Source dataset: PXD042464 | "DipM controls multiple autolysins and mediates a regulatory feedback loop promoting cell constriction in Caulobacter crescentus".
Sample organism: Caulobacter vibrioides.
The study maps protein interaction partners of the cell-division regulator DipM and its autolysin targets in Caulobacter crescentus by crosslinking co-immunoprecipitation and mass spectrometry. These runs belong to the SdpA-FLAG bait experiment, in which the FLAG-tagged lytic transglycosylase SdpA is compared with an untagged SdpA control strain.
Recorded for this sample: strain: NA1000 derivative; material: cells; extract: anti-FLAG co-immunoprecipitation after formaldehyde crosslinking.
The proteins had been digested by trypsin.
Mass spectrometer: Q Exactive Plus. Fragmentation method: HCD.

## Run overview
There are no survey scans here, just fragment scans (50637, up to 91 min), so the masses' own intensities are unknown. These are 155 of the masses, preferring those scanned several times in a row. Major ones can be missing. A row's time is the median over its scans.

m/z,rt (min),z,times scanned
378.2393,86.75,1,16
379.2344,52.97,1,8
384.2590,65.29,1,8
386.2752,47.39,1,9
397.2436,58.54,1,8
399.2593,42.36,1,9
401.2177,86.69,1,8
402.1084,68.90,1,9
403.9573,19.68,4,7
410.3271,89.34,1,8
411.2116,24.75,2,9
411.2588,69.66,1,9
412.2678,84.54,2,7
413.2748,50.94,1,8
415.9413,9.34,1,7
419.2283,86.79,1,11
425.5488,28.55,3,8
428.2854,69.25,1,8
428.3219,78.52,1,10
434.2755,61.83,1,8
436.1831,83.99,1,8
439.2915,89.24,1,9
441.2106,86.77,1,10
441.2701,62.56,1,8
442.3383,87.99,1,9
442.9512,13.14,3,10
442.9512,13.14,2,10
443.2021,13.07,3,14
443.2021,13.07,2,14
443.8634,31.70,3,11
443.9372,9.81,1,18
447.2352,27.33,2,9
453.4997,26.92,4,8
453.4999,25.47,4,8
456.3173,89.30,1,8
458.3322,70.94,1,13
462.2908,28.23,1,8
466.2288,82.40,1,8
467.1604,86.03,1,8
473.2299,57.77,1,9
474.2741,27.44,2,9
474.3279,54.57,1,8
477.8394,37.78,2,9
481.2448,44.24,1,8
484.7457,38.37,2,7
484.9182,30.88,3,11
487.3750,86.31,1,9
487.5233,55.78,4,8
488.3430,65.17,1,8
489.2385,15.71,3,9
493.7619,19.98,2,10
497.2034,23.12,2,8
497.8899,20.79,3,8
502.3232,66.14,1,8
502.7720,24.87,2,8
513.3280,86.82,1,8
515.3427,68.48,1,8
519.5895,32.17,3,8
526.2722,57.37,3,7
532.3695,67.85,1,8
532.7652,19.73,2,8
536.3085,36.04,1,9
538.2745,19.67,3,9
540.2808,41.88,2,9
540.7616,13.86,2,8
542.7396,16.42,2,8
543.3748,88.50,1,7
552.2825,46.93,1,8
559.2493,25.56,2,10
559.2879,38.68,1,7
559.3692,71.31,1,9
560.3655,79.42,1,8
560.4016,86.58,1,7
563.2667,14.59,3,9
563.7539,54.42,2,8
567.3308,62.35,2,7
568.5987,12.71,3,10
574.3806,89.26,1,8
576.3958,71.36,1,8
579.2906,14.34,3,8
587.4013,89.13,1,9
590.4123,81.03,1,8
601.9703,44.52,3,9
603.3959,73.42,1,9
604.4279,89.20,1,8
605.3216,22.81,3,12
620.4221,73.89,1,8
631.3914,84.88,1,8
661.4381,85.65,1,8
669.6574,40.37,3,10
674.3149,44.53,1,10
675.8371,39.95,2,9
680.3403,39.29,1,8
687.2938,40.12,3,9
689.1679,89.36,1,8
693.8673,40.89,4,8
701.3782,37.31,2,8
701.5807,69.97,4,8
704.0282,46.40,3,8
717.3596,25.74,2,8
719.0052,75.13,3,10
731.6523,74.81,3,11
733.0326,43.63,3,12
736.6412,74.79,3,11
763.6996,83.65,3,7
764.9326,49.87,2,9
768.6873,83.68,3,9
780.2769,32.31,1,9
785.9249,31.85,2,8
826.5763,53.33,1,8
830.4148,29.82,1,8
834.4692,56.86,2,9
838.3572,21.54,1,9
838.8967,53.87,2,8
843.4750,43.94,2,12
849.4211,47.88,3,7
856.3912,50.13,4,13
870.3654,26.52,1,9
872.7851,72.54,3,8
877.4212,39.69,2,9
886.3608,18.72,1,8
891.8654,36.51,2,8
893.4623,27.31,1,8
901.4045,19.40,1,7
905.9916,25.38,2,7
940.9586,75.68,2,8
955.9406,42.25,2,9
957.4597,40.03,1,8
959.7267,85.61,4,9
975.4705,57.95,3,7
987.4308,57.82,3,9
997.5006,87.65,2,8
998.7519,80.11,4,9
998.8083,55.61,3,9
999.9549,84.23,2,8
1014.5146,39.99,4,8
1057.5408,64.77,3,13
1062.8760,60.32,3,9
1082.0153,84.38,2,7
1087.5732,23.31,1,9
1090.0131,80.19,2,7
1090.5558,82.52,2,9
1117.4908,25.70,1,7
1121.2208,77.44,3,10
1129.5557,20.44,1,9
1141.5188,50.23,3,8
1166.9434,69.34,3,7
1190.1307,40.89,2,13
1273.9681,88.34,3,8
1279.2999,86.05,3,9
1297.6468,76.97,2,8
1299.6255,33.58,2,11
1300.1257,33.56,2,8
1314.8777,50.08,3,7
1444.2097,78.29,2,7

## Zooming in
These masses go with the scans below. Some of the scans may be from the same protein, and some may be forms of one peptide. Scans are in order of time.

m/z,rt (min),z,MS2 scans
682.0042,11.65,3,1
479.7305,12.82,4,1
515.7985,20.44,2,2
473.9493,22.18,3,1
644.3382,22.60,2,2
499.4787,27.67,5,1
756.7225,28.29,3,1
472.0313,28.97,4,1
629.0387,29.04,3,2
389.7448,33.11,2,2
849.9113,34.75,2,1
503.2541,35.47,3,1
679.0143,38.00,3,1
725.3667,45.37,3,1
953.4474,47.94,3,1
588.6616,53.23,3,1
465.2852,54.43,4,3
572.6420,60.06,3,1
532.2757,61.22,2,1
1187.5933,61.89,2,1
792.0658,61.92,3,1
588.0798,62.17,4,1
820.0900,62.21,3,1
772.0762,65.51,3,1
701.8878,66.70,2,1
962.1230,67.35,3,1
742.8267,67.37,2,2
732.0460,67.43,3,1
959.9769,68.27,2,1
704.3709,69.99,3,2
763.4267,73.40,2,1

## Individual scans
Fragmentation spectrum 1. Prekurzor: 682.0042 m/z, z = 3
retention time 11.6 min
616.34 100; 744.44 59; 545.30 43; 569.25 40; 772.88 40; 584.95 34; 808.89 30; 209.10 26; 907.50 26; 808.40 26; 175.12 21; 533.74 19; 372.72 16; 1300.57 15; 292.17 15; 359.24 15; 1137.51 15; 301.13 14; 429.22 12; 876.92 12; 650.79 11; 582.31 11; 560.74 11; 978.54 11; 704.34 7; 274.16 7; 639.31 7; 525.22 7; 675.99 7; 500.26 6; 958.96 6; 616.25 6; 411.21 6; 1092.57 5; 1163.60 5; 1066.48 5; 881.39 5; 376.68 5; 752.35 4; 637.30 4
Proposed peptides:
* KYHAHDEANAYKAGEAIR, near certain, 99%
From: Small ribosomal subunit protein uS17 (rpsQ, B8H4E3)
Peak identities: y1 175.12, y3 359.24, y5 545.30, y6 616.34, y7 744.44, y7²⁺ 372.72, y8 907.50, y9 978.54, y10 1092.57, y11 1163.60, y11²⁺ 582.31, y13²⁺ 704.34, y14²⁺ 772.88, y15²⁺ 808.40, y16²⁺ 876.92, y16³⁺ 584.95, y17³⁺ 639.31, b2 292.17, b3 429.22, b4 500.26, b6 752.35, b6²⁺ 376.68, b7 881.39, b9 1066.48, b9²⁺ 533.74, b10 1137.51, b10²⁺ 569.25, b11 1300.57, b11²⁺ 650.79, b2-H2O 274.16, b3-H2O 411.21, b9-NH3²⁺ 525.22, b10-NH3²⁺ 560.74, precursor-H2O³⁺ 675.99, HA internal 209.10, YH internal 301.13, y15²⁺ M+1 808.89

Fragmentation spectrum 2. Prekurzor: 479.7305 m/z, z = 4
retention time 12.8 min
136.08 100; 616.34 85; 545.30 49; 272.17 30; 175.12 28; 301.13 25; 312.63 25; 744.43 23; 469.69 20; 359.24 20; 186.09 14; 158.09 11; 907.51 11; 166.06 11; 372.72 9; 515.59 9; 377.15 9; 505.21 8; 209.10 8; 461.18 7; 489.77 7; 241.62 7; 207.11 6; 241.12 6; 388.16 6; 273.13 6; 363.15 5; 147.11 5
Compared with scan 1, this peptide measures about 128.10 Da lighter. Recurring here: scan 1's y1, y3, y5, y6, y7, y7²⁺ and y8. Shifted by that mass, divided by the ion's charge: that scan's b3 to 301.13 (b2 here), b6²⁺ to 312.63 (b5²⁺ here), b9²⁺ to 469.69 (b8²⁺ here), b10²⁺ to 505.21 (b9²⁺ here).
Proposed peptides:
* YHAHDEANAYKAGEAIR, near certain, 99%
From: Small ribosomal subunit protein uS17 (rpsQ, B8H4E3)
Peak identities: y1 175.12, y3 359.24, y5 545.30, y6 616.34, y7 744.43, y7²⁺ 372.72, y8 907.51, y9²⁺ 489.77, y14³⁺ 515.59, b2 301.13, b5²⁺ 312.63, b6²⁺ 377.15, b8²⁺ 469.69, b9²⁺ 505.21, y1-NH3 158.09, b8-NH3²⁺ 461.18, a2 273.13, AN internal 186.09, HA internal 209.10, Imm-Y 136.08

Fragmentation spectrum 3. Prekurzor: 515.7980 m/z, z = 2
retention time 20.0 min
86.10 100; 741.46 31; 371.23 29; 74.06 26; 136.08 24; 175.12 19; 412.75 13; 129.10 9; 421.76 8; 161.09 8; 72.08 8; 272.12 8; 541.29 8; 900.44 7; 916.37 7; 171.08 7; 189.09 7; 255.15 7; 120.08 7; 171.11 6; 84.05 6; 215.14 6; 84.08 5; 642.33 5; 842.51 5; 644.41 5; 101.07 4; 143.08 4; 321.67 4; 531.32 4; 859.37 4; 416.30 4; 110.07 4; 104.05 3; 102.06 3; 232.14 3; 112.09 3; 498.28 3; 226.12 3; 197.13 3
Proposed peptides:
* TSTPLDKIR, near certain, 99%
From: Elongation factor 4 (lepA, B8H2Z7)
Peak identities: y1 175.12, y3 416.30, y4 531.32, y5 644.41, y6 741.46, y6²⁺ 371.23, y7 842.51, y7²⁺ 421.76, b2 189.09, y7-H2O²⁺ 412.75, b2-H2O 171.08, b3-H2O 272.12, a1 74.06, a2 161.09, Imm-K-NH3 84.08, Imm-L/I 86.10, Imm-R-NH3 112.09

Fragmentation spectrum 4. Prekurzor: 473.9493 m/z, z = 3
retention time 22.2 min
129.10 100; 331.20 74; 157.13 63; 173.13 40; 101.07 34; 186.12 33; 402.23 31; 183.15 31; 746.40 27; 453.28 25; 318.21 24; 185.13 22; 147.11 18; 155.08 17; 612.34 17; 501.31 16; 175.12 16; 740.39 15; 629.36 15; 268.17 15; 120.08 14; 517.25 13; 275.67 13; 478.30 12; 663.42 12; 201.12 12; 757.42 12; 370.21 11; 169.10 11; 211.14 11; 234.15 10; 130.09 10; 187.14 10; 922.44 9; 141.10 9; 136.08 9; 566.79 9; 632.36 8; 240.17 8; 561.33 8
Proposed peptides:
* GKPLGPIQQVAPSK, near certain, 99%
From: DNA topoisomerase 4 subunit B (parE, O54479)
Peak identities: y1 147.11, y2 234.15, y3 331.20, y4 402.23, y5 501.31, y6 629.36, y7 757.42, b2 186.12, b5 453.28, b6²⁺ 275.67, b7 663.42, y1-H2O 129.10, y1-NH3 130.09, y6-NH3 612.34, y7-NH3 740.39, y7-H2O²⁺ 370.21, b2-NH3 169.10, PLG internal 268.17, PLGPI internal 478.30, Imm-Q 101.07

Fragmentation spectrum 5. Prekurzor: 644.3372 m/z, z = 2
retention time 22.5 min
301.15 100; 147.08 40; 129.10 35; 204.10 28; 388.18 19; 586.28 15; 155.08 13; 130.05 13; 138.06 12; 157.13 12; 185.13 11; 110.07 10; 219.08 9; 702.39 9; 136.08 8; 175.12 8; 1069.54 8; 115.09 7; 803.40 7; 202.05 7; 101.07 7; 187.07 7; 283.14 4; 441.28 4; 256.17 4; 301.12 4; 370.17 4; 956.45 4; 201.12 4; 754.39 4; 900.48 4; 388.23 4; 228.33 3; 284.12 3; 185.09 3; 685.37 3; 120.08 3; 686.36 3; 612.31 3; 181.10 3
Proposed peptides:
* ALKQFNPTSPGQ, near certain, 99%
From: Large ribosomal subunit protein uL2 (rplB, B8H4D7)
Peak identities: y1 147.08, y2 204.10, y3 301.15, y4 388.18, y6 586.28, b2 185.13, b4 441.28, b6 702.39, b8 900.48, y1-NH3 130.05, y2-NH3 187.07, y3-H2O 283.14, y3-NH3 284.12, y4-H2O 370.17, b6-NH3 685.37, a2 157.13, PG internal 155.08, SP internal 185.09, Imm-Q 101.07, Imm-F 120.08

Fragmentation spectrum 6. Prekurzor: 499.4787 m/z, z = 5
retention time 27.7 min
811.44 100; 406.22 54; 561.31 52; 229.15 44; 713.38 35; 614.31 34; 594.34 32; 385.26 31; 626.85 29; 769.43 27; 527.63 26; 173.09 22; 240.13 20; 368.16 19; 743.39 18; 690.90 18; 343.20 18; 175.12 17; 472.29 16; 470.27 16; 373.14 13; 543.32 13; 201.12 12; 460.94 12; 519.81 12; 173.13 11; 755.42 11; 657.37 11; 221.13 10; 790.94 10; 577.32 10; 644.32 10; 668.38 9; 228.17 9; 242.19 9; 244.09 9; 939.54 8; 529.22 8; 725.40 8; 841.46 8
Proposed peptides:
* LKAGDEVVTAEKVDVKPGNASPLR, near certain, 99%
From: Large ribosomal subunit protein uL2 (rplB, B8H4D7)
Peak identities: y1 175.12, y3 385.26, y4 472.29, y5 543.32, y6 657.37, y8 811.44, y8²⁺ 406.22, y9 939.54, y9²⁺ 470.27, y10²⁺ 519.81, y11²⁺ 577.32, y12²⁺ 626.85, y13²⁺ 690.90, y13³⁺ 460.94, y14²⁺ 755.42, y15²⁺ 790.94, y15³⁺ 527.63, y16²⁺ 841.46, y16³⁺ 561.31, y17³⁺ 594.34, b2 242.19, b6 614.31, b7 713.38, TA internal 173.09, VT-CO internal 173.13, VT internal 201.12, KV internal 228.17, AGD internal 244.09, KVD internal 343.20, AGDE internal 373.14

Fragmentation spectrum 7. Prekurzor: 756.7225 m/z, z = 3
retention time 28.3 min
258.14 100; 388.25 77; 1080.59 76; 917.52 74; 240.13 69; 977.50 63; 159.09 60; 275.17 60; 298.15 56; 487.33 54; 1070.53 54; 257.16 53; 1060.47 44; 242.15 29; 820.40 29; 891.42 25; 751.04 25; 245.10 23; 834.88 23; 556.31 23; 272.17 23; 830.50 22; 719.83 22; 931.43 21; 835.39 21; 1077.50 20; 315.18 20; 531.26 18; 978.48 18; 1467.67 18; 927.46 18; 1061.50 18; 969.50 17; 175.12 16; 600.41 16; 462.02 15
Proposed peptides:
* KWTDNTGQEKYSTEIVLQK, near certain, 99%
From: Single-stranded DNA-binding protein (ssb, Q9A894)
Peak identities: y2 275.17, y3 388.25, y4 487.33, y5 600.41, y7 830.50, y8 917.52, y9 1080.59, y17²⁺ 977.50, y18²⁺ 1070.53, b2 315.18, b4 531.26, b8 931.43, b9 1060.47, b12²⁺ 719.83, b14²⁺ 834.88, b15²⁺ 891.42, y2-H2O 257.16, y2-NH3 258.14, b2-NH3 298.15, precursor-NH3³⁺ 751.04, LQ internal 242.15, Imm-W 159.09

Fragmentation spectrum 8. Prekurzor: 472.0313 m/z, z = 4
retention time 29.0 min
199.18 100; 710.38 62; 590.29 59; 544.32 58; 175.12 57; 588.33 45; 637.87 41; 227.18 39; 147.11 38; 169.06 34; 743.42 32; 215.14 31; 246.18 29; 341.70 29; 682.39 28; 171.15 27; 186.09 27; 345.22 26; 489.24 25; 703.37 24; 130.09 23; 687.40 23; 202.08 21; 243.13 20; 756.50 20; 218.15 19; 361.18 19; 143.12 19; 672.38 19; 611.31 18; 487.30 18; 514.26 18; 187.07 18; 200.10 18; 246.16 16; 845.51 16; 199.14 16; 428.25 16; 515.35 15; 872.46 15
Proposed peptides:
* ILEGVVVSDKGDKTVVVK, very likely, 90%
From: Small ribosomal subunit protein uS17 (rpsQ, B8H4E3)
Peak identities: y1 147.11, y2 246.18, y8 845.51, y9²⁺ 487.30, y11²⁺ 588.33, y12²⁺ 637.87, y13²⁺ 687.40, b2 227.18, y1-NH3 130.09, a2 199.18
Probable co-eluting peptide: LERDPVITQADR (3+), giving y1 175.12, b2 243.13, y3 361.18, y4 489.24, b4 514.26, y5 590.29, b5 611.31, y6 703.37, b6 710.38

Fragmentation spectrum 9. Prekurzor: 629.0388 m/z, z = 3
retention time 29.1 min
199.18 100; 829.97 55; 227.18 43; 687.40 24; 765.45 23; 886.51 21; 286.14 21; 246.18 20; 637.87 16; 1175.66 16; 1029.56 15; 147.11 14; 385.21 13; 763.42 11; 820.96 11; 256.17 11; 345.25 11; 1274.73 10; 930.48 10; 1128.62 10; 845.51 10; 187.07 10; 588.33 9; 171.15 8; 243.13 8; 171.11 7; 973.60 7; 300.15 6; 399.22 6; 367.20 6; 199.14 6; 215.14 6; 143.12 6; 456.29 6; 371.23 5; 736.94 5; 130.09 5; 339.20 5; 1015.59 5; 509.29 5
The same neutral mass as scan 8, in a different charge state and at about the same time. Shared peaks include that scan's b2, y1, y2, y8, y11²⁺, y12²⁺ and y13²⁺.
Proposed peptides:
* ILEGVVVSDKGDKTVVVK, near certain, 99%
From: Small ribosomal subunit protein uS17 (rpsQ, B8H4E3)
Peak identities: y1 147.11, y2 246.18, y3 345.25, y8 845.51, y9 973.60, y11 1175.66, y11²⁺ 588.33, y12 1274.73, y12²⁺ 637.87, y13²⁺ 687.40, y14²⁺ 736.94, y15²⁺ 765.45, y16²⁺ 829.97, y17²⁺ 886.51, b2 227.18, y1-NH3 130.09, y16-H2O²⁺ 820.96, a2 199.18, VV-CO internal 171.15, EG internal 187.07, VV internal 199.14, LE-CO internal 215.14, LE internal 243.13, GVV internal 256.17, EGV internal 286.14, LEG internal 300.15, EGVV internal 385.21, LEGV internal 399.22

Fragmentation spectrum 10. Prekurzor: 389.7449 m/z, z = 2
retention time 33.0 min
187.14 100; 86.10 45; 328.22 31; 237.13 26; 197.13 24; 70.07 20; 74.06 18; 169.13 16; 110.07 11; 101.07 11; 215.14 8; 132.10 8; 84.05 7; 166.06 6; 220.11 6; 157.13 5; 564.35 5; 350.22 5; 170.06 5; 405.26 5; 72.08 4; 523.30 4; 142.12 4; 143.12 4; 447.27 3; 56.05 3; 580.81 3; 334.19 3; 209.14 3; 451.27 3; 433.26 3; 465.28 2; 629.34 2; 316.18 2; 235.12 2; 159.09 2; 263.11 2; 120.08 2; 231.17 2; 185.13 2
Proposed peptides:
* TIVHPVL, near certain, 98%
From: Small ribosomal subunit protein uS17 (rpsQ, B8H4E3)
Peak identities: y1 132.10, y2 231.17, y3 328.22, y4 465.28, y5 564.35, b2 215.14, b4 451.27, y4-H2O 447.27, b2-H2O 197.13, b4-H2O 433.26, a1 74.06, a2 187.14, VH-CO internal 209.14, HP internal 235.12, VH internal 237.13, VHP internal 334.19, IVH internal 350.22, Imm-P 70.07, Imm-V 72.08, Imm-L/I 86.10, Imm-H 110.07

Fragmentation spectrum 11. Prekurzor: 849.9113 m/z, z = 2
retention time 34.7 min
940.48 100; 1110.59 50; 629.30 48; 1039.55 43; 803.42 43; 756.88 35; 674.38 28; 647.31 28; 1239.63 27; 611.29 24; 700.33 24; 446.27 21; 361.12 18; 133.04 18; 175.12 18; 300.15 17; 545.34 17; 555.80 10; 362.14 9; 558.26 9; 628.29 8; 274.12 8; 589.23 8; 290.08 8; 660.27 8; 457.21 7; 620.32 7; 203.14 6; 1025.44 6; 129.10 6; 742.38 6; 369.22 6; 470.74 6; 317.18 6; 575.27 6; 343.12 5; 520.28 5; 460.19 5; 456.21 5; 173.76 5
Proposed peptides:
* ADLC(cam)EAVHEEVGLTR, near certain, 99%
From: Integration host factor subunit alpha (ihfA, B8H546)
Peak identities: y1 175.12, y4 446.27, y5 545.34, y6 674.38, y7 803.42, y8 940.48, y8²⁺ 470.74, y9 1039.55, y9²⁺ 520.28, y10 1110.59, y10²⁺ 555.80, y11 1239.63, y11²⁺ 620.32, y12²⁺ 700.33, y13²⁺ 756.88, b3 300.15, b4 460.19, b5 589.23, b6 660.27, b9 1025.44, LC(cam) internal 274.12, C(cam)E internal 290.08, C(cam)EA internal 361.12, Imm-C(cam) 133.04

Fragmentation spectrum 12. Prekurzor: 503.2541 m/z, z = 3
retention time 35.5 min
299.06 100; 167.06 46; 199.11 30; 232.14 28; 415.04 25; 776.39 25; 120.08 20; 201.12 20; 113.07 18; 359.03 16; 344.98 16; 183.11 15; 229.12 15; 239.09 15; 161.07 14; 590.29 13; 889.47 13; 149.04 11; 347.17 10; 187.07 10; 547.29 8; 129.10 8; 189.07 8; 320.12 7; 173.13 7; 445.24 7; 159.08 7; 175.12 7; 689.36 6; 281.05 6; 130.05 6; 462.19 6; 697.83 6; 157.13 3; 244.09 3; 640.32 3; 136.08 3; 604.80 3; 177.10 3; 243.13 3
Proposed peptides:
* LDADGFLSVKDDGR, very likely, 90%
From: DNA topoisomerase 4 subunit B (parE, O54479)
Peak identities: y1 175.12, y2 232.14, y3 347.17, y4 462.19, y5 590.29, y6 689.36, y7 776.39, y8 889.47, y8²⁺ 445.24, y10²⁺ 547.29, y11²⁺ 604.80, y12²⁺ 640.32, y13²⁺ 697.83, b2 229.12, a2 201.12, ADG internal 244.09, DGF internal 320.12, Imm-F 120.08

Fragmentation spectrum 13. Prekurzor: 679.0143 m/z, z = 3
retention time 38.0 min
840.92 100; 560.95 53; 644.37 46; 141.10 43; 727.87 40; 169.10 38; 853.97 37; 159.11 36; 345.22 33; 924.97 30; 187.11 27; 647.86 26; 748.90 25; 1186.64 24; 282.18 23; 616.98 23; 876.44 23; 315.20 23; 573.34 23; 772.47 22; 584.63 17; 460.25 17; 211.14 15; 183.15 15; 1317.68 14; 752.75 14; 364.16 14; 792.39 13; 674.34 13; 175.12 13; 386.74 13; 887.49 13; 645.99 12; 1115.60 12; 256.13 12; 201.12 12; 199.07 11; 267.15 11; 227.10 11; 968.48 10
Proposed peptides:
* VSPAPEHMADIDKALDVAR, near certain, 99%
From: UDP-2,3-diacylglucosamine pyrophosphatase LpxI (lpxI, Q9A716)
Peak identities: y1 175.12, y3 345.22, y4 460.25, y5 573.34, y6 644.37, y7 772.47, y7²⁺ 386.74, y8 887.49, y10 1115.60, y11 1186.64, y12 1317.68, y13²⁺ 727.87, y14²⁺ 792.39, y15²⁺ 840.92, y16²⁺ 876.44, y16³⁺ 584.63, y17²⁺ 924.97, y17³⁺ 616.98, y18²⁺ 968.48, y18³⁺ 645.99, b2 187.11, b2-H2O 169.10, a2 159.11, PE internal 227.10, SPA internal 256.13, PEH internal 364.16

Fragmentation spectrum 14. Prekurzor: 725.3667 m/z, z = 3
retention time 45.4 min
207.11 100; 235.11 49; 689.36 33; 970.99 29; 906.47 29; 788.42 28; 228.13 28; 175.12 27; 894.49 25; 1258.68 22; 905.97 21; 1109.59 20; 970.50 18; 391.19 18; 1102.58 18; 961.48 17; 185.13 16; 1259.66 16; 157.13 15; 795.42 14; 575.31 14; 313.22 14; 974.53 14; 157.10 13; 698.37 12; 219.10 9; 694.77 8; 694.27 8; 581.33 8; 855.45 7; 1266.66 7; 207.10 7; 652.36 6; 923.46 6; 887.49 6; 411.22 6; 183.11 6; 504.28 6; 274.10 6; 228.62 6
Proposed peptides:
* AYETSGGLHGVGASVVNALSER, near certain, 99%
From: DNA topoisomerase 4 subunit B (parE, O54479)
Peak identities: y1 175.12, y3 391.19, y4 504.28, y5 575.31, y6 689.36, y7 788.42, y8 887.49, y9 974.53, y11 1102.58, y13 1258.68, y14²⁺ 698.37, y18²⁺ 855.45, y19²⁺ 905.97, y20²⁺ 970.50, b2 235.11, y20-H2O²⁺ 961.48, a2 207.11, AL-CO internal 157.13, AL internal 185.13, y19²⁺ M+1 906.47, y20²⁺ M+1 970.99
Probable co-eluting peptide: VGAINTELAGLYTK (2+), giving b2 157.10, b3 228.13, y3 411.22, y5 581.33, y6 652.36, y8 894.49, y10 1109.59

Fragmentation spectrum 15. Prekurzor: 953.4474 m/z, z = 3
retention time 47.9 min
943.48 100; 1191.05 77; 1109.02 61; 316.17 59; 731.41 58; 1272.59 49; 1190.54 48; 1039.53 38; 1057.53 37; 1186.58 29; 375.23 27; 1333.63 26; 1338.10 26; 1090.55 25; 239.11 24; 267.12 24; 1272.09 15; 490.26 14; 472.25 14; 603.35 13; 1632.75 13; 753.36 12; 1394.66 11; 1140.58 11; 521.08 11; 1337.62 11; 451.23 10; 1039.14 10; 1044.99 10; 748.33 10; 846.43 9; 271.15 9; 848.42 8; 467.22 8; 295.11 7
Proposed peptides:
* AIMYYGAANRDPAMFENPDQLDVTR, near certain, 99%
From: Cytochrome P450 CypX (CCNA_00995, A0A0H3C733)
Peak identities: y3 375.23, y4 490.26, y5 603.35, y6 731.41, y7 846.43, y8 943.48, y8²⁺ 472.25, y9 1057.53, y10 1186.58, y11 1333.63, y14 1632.75, y18²⁺ 1044.99, y20²⁺ 1109.02, y21²⁺ 1190.54, y22²⁺ 1272.09, y23²⁺ 1337.62, b3 316.17, b13 1394.66, y9-H2O 1039.53, MY-CO internal 267.12, MY internal 295.11, y21²⁺ M+1 1191.05

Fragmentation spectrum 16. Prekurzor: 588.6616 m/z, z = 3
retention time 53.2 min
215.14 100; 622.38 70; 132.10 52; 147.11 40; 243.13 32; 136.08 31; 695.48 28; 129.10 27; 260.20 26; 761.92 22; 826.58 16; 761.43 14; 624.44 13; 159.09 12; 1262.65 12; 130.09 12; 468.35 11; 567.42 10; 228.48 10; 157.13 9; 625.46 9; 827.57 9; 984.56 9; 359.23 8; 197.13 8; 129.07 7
Proposed peptides:
* LEYDPNRTAFIALIK, very likely, 90%
From: Large ribosomal subunit protein uL2 (rplB, B8H4D7)
Peak identities: y1 147.11, y2 260.20, y11²⁺ 622.38, y13²⁺ 761.43, b2 243.13, y1-H2O 129.10, y1-NH3 130.09, a2 215.14, Imm-Y 136.08

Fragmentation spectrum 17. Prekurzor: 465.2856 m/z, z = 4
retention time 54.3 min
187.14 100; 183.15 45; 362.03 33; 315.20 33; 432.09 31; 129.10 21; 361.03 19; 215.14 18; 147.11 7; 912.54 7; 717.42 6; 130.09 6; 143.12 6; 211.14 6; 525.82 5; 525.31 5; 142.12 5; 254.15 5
Proposed peptides:
* TLPIGTIIHNIELKPAK, very likely, 90%
From: Large ribosomal subunit protein uL2 (rplB, B8H4D7)
Peak identities: y1 147.11, y3 315.20, y8 912.54, y9²⁺ 525.31, y13²⁺ 717.42, b2 215.14, y1-H2O 129.10, y1-NH3 130.09, a2 187.14, LP-CO internal 183.15, LP internal 211.14, y9²⁺ M+1 525.82

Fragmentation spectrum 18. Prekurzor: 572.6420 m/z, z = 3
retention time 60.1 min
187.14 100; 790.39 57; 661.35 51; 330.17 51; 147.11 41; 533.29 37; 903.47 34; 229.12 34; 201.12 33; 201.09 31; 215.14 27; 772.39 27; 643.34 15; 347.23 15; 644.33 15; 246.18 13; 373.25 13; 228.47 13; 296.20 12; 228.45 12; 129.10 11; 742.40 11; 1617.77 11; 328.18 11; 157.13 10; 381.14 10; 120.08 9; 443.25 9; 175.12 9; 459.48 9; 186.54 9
Proposed peptides:
* TLDLVAEALEQGETVK, near certain, 99%
From: Integration host factor subunit alpha (ihfA, B8H546)
Peak identities: y1 147.11, y2 246.18, y3 347.23, y5 533.29, y6 661.35, y8 903.47, b2 215.14, b3 330.17, b4 443.25, b7 742.40, y1-H2O 129.10, y6-H2O 643.34, y6-NH3 644.33, y7-H2O 772.39, a2 187.14, AE internal 201.09, TV internal 201.12, LD internal 229.12, DLV internal 328.18

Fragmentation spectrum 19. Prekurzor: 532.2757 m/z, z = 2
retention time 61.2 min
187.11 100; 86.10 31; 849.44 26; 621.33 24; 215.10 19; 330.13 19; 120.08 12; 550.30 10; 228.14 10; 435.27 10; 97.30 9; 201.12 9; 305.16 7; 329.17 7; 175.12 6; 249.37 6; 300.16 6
Proposed peptides:
* DVDLADIFR, near certain, 99%
From: Cytochrome P450 CypX (CCNA_00995, A0A0H3C733)
Peak identities: y1 175.12, y3 435.27, y4 550.30, y5 621.33, y7 849.44, b2 215.10, b3 330.13, y2-NH3 305.16, a2 187.11, Imm-L/I 86.10, Imm-F 120.08

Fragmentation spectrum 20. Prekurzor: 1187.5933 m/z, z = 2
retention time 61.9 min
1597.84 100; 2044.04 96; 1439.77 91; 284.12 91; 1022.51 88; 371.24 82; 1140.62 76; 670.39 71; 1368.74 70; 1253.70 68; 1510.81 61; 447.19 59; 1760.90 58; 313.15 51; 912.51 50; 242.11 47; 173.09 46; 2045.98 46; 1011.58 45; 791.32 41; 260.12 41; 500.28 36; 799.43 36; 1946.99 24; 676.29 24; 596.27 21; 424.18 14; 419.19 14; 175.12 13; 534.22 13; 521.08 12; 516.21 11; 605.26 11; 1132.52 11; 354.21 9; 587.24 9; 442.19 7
Proposed peptides:
* TASAPGEYSAADIEVLEGLEPVR, near certain, 99%
From: DNA topoisomerase 4 subunit B (parE, O54479)
Peak identities: y1 175.12, y3 371.24, y4 500.28, y6 670.39, y7 799.43, y8 912.51, y9 1011.58, y10 1140.62, y11 1253.70, y12 1368.74, y13 1439.77, y14 1510.81, y15 1597.84, y16 1760.90, y18 1946.99, y19 2044.04, y19²⁺ 1022.51, b2 173.09, b3 260.12, y3-NH3 354.21, b3-H2O 242.11, b4-H2O 313.15, b7-H2O 596.27, PGE internal 284.12, PGEY internal 447.19, PGEYS internal 534.22, PGEYSA internal 605.26

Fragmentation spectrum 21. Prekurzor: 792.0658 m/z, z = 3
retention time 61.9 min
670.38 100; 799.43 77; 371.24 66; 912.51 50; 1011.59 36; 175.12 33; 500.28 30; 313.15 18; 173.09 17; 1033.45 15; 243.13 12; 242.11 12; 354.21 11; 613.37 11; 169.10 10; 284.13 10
The same neutral mass as scan 20, at another charge and at about the same time. Shared peaks include scan 20's b2, y1, y3, y4, y6, y7, y8 and y9.
Proposed peptides:
* TASAPGEYSAADIEVLEGLEPVR, very likely, 90%
From: DNA topoisomerase 4 subunit B (parE, O54479)
Peak identities: y1 175.12, y3 371.24, y4 500.28, y5 613.37, y6 670.38, y7 799.43, y8 912.51, y9 1011.59, b2 173.09, y3-NH3 354.21, b3-H2O 242.11, b4-H2O 313.15, AP internal 169.10, IE internal 243.13, PGE internal 284.13

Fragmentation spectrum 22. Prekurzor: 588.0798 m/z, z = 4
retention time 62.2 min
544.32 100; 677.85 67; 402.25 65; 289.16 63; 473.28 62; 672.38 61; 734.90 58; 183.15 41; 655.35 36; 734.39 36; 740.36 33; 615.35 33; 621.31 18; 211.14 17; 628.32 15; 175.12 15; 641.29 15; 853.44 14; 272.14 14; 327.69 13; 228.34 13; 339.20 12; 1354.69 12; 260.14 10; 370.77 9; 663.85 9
Proposed peptides:
* MKELIPQHMFVIPIQAAIGGR, near certain, 99%
From: Elongation factor 4 (lepA, B8H2Z7)
Peak identities: y1 175.12, y3 289.16, y4 402.25, y5 473.28, y6 544.32, y7 672.38, b2 260.14, b5 615.35, b10²⁺ 628.32, b11 1354.69, b11²⁺ 677.85, b12²⁺ 734.39, y3-NH3 272.14, y7-NH3 655.35, IP-CO internal 183.15, IP internal 211.14, IPQ internal 339.20, PQHMF internal 641.29, PQHMFV internal 740.36

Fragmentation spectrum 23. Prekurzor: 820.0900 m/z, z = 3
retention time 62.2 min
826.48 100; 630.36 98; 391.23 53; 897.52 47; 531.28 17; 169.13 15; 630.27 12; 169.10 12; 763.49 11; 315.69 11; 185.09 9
Proposed peptides:
* SSDKIPSLFGDDDALAPVPAAPFK, toss-up, 60%
From: DNA topoisomerase 4 subunit B (parE, O54479), if the peptide is right
Peak identities: y3 391.23, y6 630.36, y6²⁺ 315.69, y8 826.48, y9 897.52, b5 531.28, AP internal 169.10, PS internal 185.09

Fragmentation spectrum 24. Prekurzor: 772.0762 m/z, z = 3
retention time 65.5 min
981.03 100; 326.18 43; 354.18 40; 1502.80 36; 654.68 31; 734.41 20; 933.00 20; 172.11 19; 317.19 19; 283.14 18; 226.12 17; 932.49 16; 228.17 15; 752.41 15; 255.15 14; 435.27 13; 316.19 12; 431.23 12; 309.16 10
Proposed peptides:
* AGPGAPPTYPTLKDVDLADIFR, very likely, 90%
From: Cytochrome P450 CypX (CCNA_00995, A0A0H3C733)
Peak identities: y3 435.27, y6 734.41, y13 1502.80, y16²⁺ 932.49, y17²⁺ 981.03, b3 226.12, b4 283.14, b5 354.18, a4 255.15, a5 326.18, y16²⁺ M+1 933.00

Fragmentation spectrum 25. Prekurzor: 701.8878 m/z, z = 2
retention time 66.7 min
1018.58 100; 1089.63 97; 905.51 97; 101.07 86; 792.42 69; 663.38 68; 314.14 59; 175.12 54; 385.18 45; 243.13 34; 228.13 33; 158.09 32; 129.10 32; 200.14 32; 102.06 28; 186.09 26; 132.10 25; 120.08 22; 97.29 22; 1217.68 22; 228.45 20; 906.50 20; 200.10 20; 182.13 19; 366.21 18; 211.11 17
Proposed peptides:
* NAQALLEFVIER, near certain, 99%
From: DNA topoisomerase 4 subunit B (parE, O54479)
Peak identities: y1 175.12, y5 663.38, y6 792.42, y7 905.51, y8 1018.58, y9 1089.63, y10 1217.68, b2 186.09, b3 314.14, b4 385.18, a2 158.09, AQ internal 200.10, LE internal 243.13, Imm-Q 101.07, Imm-E 102.06, Imm-F 120.08

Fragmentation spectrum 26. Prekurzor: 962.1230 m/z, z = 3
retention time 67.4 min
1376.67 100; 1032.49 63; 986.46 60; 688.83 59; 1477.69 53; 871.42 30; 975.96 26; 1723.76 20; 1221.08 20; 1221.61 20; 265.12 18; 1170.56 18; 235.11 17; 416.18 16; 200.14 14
Proposed peptides:
* AADGETYILNLMDTPGHVDFAYEVSR, very likely, 90%
From: Elongation factor 4 (lepA, B8H2Z7)
Peak identities: y7 871.42, y8 986.46, y12 1376.67, y12²⁺ 688.83, y13 1477.69, y15 1723.76, y17²⁺ 975.96, y18²⁺ 1032.49, y20²⁺ 1170.56, y21²⁺ 1221.08, AY internal 235.11, TY internal 265.12

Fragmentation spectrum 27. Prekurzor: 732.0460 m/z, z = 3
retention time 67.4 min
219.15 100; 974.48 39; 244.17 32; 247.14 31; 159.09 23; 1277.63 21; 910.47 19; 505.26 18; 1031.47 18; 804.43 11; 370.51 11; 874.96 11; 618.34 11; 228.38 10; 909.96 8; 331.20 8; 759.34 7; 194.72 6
Proposed peptides:
* FVEASLRDPFDLWLSSSPK, very likely, 90%
From: DNA topoisomerase 4 subunit B (parE, O54479)
Peak identities: y2 244.17, y3 331.20, y5 505.26, y6 618.34, y7 804.43, y16²⁺ 909.96, y17²⁺ 974.48, b2 247.14, b11 1277.63, a2 219.15, Imm-W 159.09

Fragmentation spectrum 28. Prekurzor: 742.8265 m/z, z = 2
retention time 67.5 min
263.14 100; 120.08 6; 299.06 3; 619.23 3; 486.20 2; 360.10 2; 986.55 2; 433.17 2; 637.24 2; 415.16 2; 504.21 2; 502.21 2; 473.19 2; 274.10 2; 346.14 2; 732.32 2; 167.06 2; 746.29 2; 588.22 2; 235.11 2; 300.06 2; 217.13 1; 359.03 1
Proposed peptides:
* ESFSADLDDEIPF, toss-up, 60%
From: Single-stranded DNA-binding protein (ssb, Q9A894), if the peptide is right
Peak identities: y2 263.14, b6 637.24, b3-H2O 346.14, b4-H2O 433.17, b5-H2O 504.21, b6-H2O 619.23, b7-H2O 732.32, SF internal 235.11, SAD internal 274.10, DDE internal 360.10, LDDE internal 473.19, Imm-F 120.08

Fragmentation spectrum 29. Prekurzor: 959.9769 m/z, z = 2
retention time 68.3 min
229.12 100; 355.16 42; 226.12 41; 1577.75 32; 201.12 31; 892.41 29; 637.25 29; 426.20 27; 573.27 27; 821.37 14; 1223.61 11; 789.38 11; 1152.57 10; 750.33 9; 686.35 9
Proposed peptides:
* VEIPQEAFIAALKMDED, near certain, 99%
From: Elongation factor 4 (lepA, B8H2Z7)
Peak identities: y5 637.25, y6 750.33, y7 821.37, y8 892.41, y10 1152.57, y11 1223.61, y14 1577.75, y14²⁺ 789.38, b2 229.12, a2 201.12, PQ internal 226.12, PQE internal 355.16, PQEA internal 426.20, PQEAF internal 573.27

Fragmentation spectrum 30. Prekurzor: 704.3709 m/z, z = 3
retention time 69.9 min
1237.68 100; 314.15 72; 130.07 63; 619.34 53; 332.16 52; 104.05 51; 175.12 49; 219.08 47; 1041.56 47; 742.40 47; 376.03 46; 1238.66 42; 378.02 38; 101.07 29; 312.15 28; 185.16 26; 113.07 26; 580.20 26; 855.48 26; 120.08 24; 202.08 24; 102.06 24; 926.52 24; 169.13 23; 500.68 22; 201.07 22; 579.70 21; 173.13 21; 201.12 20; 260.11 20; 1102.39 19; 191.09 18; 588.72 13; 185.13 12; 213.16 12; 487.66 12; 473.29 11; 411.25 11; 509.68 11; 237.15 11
Proposed peptides:
* MSILVNSEPVDALSMLVHR, near certain, 99%
From: Elongation factor 4 (lepA, B8H2Z7)
Peak identities: y1 175.12, y3 411.25, y6 742.40, y7 855.48, y8 926.52, y9 1041.56, y11 1237.68, y11²⁺ 619.34, b2 219.08, b3 332.16, b2-H2O 201.07, b3-H2O 314.15, a2 191.09, SI-CO internal 173.13, AL internal 185.13, LV-CO internal 185.16, SI internal 201.12, NS internal 202.08, LV internal 213.16, PVD internal 312.15, Imm-E 102.06, Imm-M 104.05

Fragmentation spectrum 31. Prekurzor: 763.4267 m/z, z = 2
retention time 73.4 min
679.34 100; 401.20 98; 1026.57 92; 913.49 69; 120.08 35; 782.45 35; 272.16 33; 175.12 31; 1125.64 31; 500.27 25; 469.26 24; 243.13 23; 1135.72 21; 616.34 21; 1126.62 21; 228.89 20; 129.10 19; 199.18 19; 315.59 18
Proposed peptides:
* SALEVIMTVLHAGGK, very likely, 90%
From: DNA topoisomerase 4 subunit B (parE, O54479)
Peak identities: y5 469.26, y8 782.45, y9 913.49, y10 1026.57, y11 1125.64, b3 272.16, b4 401.20, b5 500.27, y1-H2O 129.10, LE internal 243.13

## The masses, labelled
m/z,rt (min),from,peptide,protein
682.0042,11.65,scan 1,KYHAHDEANAYKAGEAIR,rpsQ
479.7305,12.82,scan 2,YHAHDEANAYKAGEAIR,rpsQ
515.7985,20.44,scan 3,TSTPLDKIR,lepA
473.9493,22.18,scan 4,GKPLGPIQQVAPSK,parE
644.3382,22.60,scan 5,ALKQFNPTSPGQ,rplB
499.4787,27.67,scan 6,LKAGDEVVTAEKVDVKPGNASPLR,rplB
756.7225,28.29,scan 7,KWTDNTGQEKYSTEIVLQK,ssb
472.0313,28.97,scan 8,ILEGVVVSDKGDKTVVVK,rpsQ
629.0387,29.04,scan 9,ILEGVVVSDKGDKTVVVK,rpsQ
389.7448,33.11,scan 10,TIVHPVL,rpsQ
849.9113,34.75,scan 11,ADLC(cam)EAVHEEVGLTR,ihfA
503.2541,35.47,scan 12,LDADGFLSVKDDGR,parE
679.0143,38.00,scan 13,VSPAPEHMADIDKALDVAR,lpxI
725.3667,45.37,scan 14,AYETSGGLHGVGASVVNALSER,parE
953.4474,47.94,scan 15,AIMYYGAANRDPAMFENPDQLDVTR,Cytochrome P450 CypX (A0A0H3C733)
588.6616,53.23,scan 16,LEYDPNRTAFIALIK,rplB
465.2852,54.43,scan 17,TLPIGTIIHNIELKPAK,rplB
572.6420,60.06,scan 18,TLDLVAEALEQGETVK,ihfA
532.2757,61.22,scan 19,DVDLADIFR,Cytochrome P450 CypX (A0A0H3C733)
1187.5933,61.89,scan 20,TASAPGEYSAADIEVLEGLEPVR,parE
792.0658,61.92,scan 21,TASAPGEYSAADIEVLEGLEPVR,parE
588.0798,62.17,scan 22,MKELIPQHMFVIPIQAAIGGR,lepA
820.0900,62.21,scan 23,SSDKIPSLFGDDDALAPVPAAPFK (uncertain),"parE, if the peptide is right"
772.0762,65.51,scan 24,AGPGAPPTYPTLKDVDLADIFR,Cytochrome P450 CypX (A0A0H3C733)
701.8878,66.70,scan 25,NAQALLEFVIER,parE
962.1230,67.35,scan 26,AADGETYILNLMDTPGHVDFAYEVSR,lepA
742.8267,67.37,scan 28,ESFSADLDDEIPF (uncertain),"ssb, if the peptide is right"
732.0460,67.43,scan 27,FVEASLRDPFDLWLSSSPK,parE
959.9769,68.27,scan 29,VEIPQEAFIAALKMDED,lepA
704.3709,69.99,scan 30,MSILVNSEPVDALSMLVHR,lepA
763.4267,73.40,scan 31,SALEVIMTVLHAGGK,parE

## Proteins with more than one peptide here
- Scans 1, 2, 8, 9 and 10: 4 peptides of Small ribosomal subunit protein uS17 (rpsQ, B8H4E3). These scans cover residues 5-22, 26-32 and 41-58 of its 79 residues.
- Scans 3, 22, 26, 29 and 30: 5 peptides of Elongation factor 4 (lepA, B8H2Z7). These scans cover residues 2-10, 70-95, 488-506, 520-540 and 586-602 of its 602 residues.
- Scans 4, 12, 14, 20, 21, 25, 27 and 31: 7 peptides of DNA topoisomerase 4 subunit B (parE, O54479). These scans cover residues 48-70, 112-125, 139-153, 158-179, 198-211 and 408-438 of its 695 residues. Scan 23 may belong here too.
- Scans 5, 6, 16 and 17: 4 peptides of Large ribosomal subunit protein uL2 (rplB, B8H4D7). These scans cover residues 2-13, 80-94 and 110-150 of its 279 residues.
- Scans 11 and 18: 2 peptides of Integration host factor subunit alpha (ihfA, B8H546). These scans cover residues 9-23 and 33-48 of its 100 residues.
- Scans 15, 19 and 24: 3 peptides of Cytochrome P450 CypX (CCNA_00995, A0A0H3C733). These scans cover residues 13-34 and 355-379 of its 444 residues.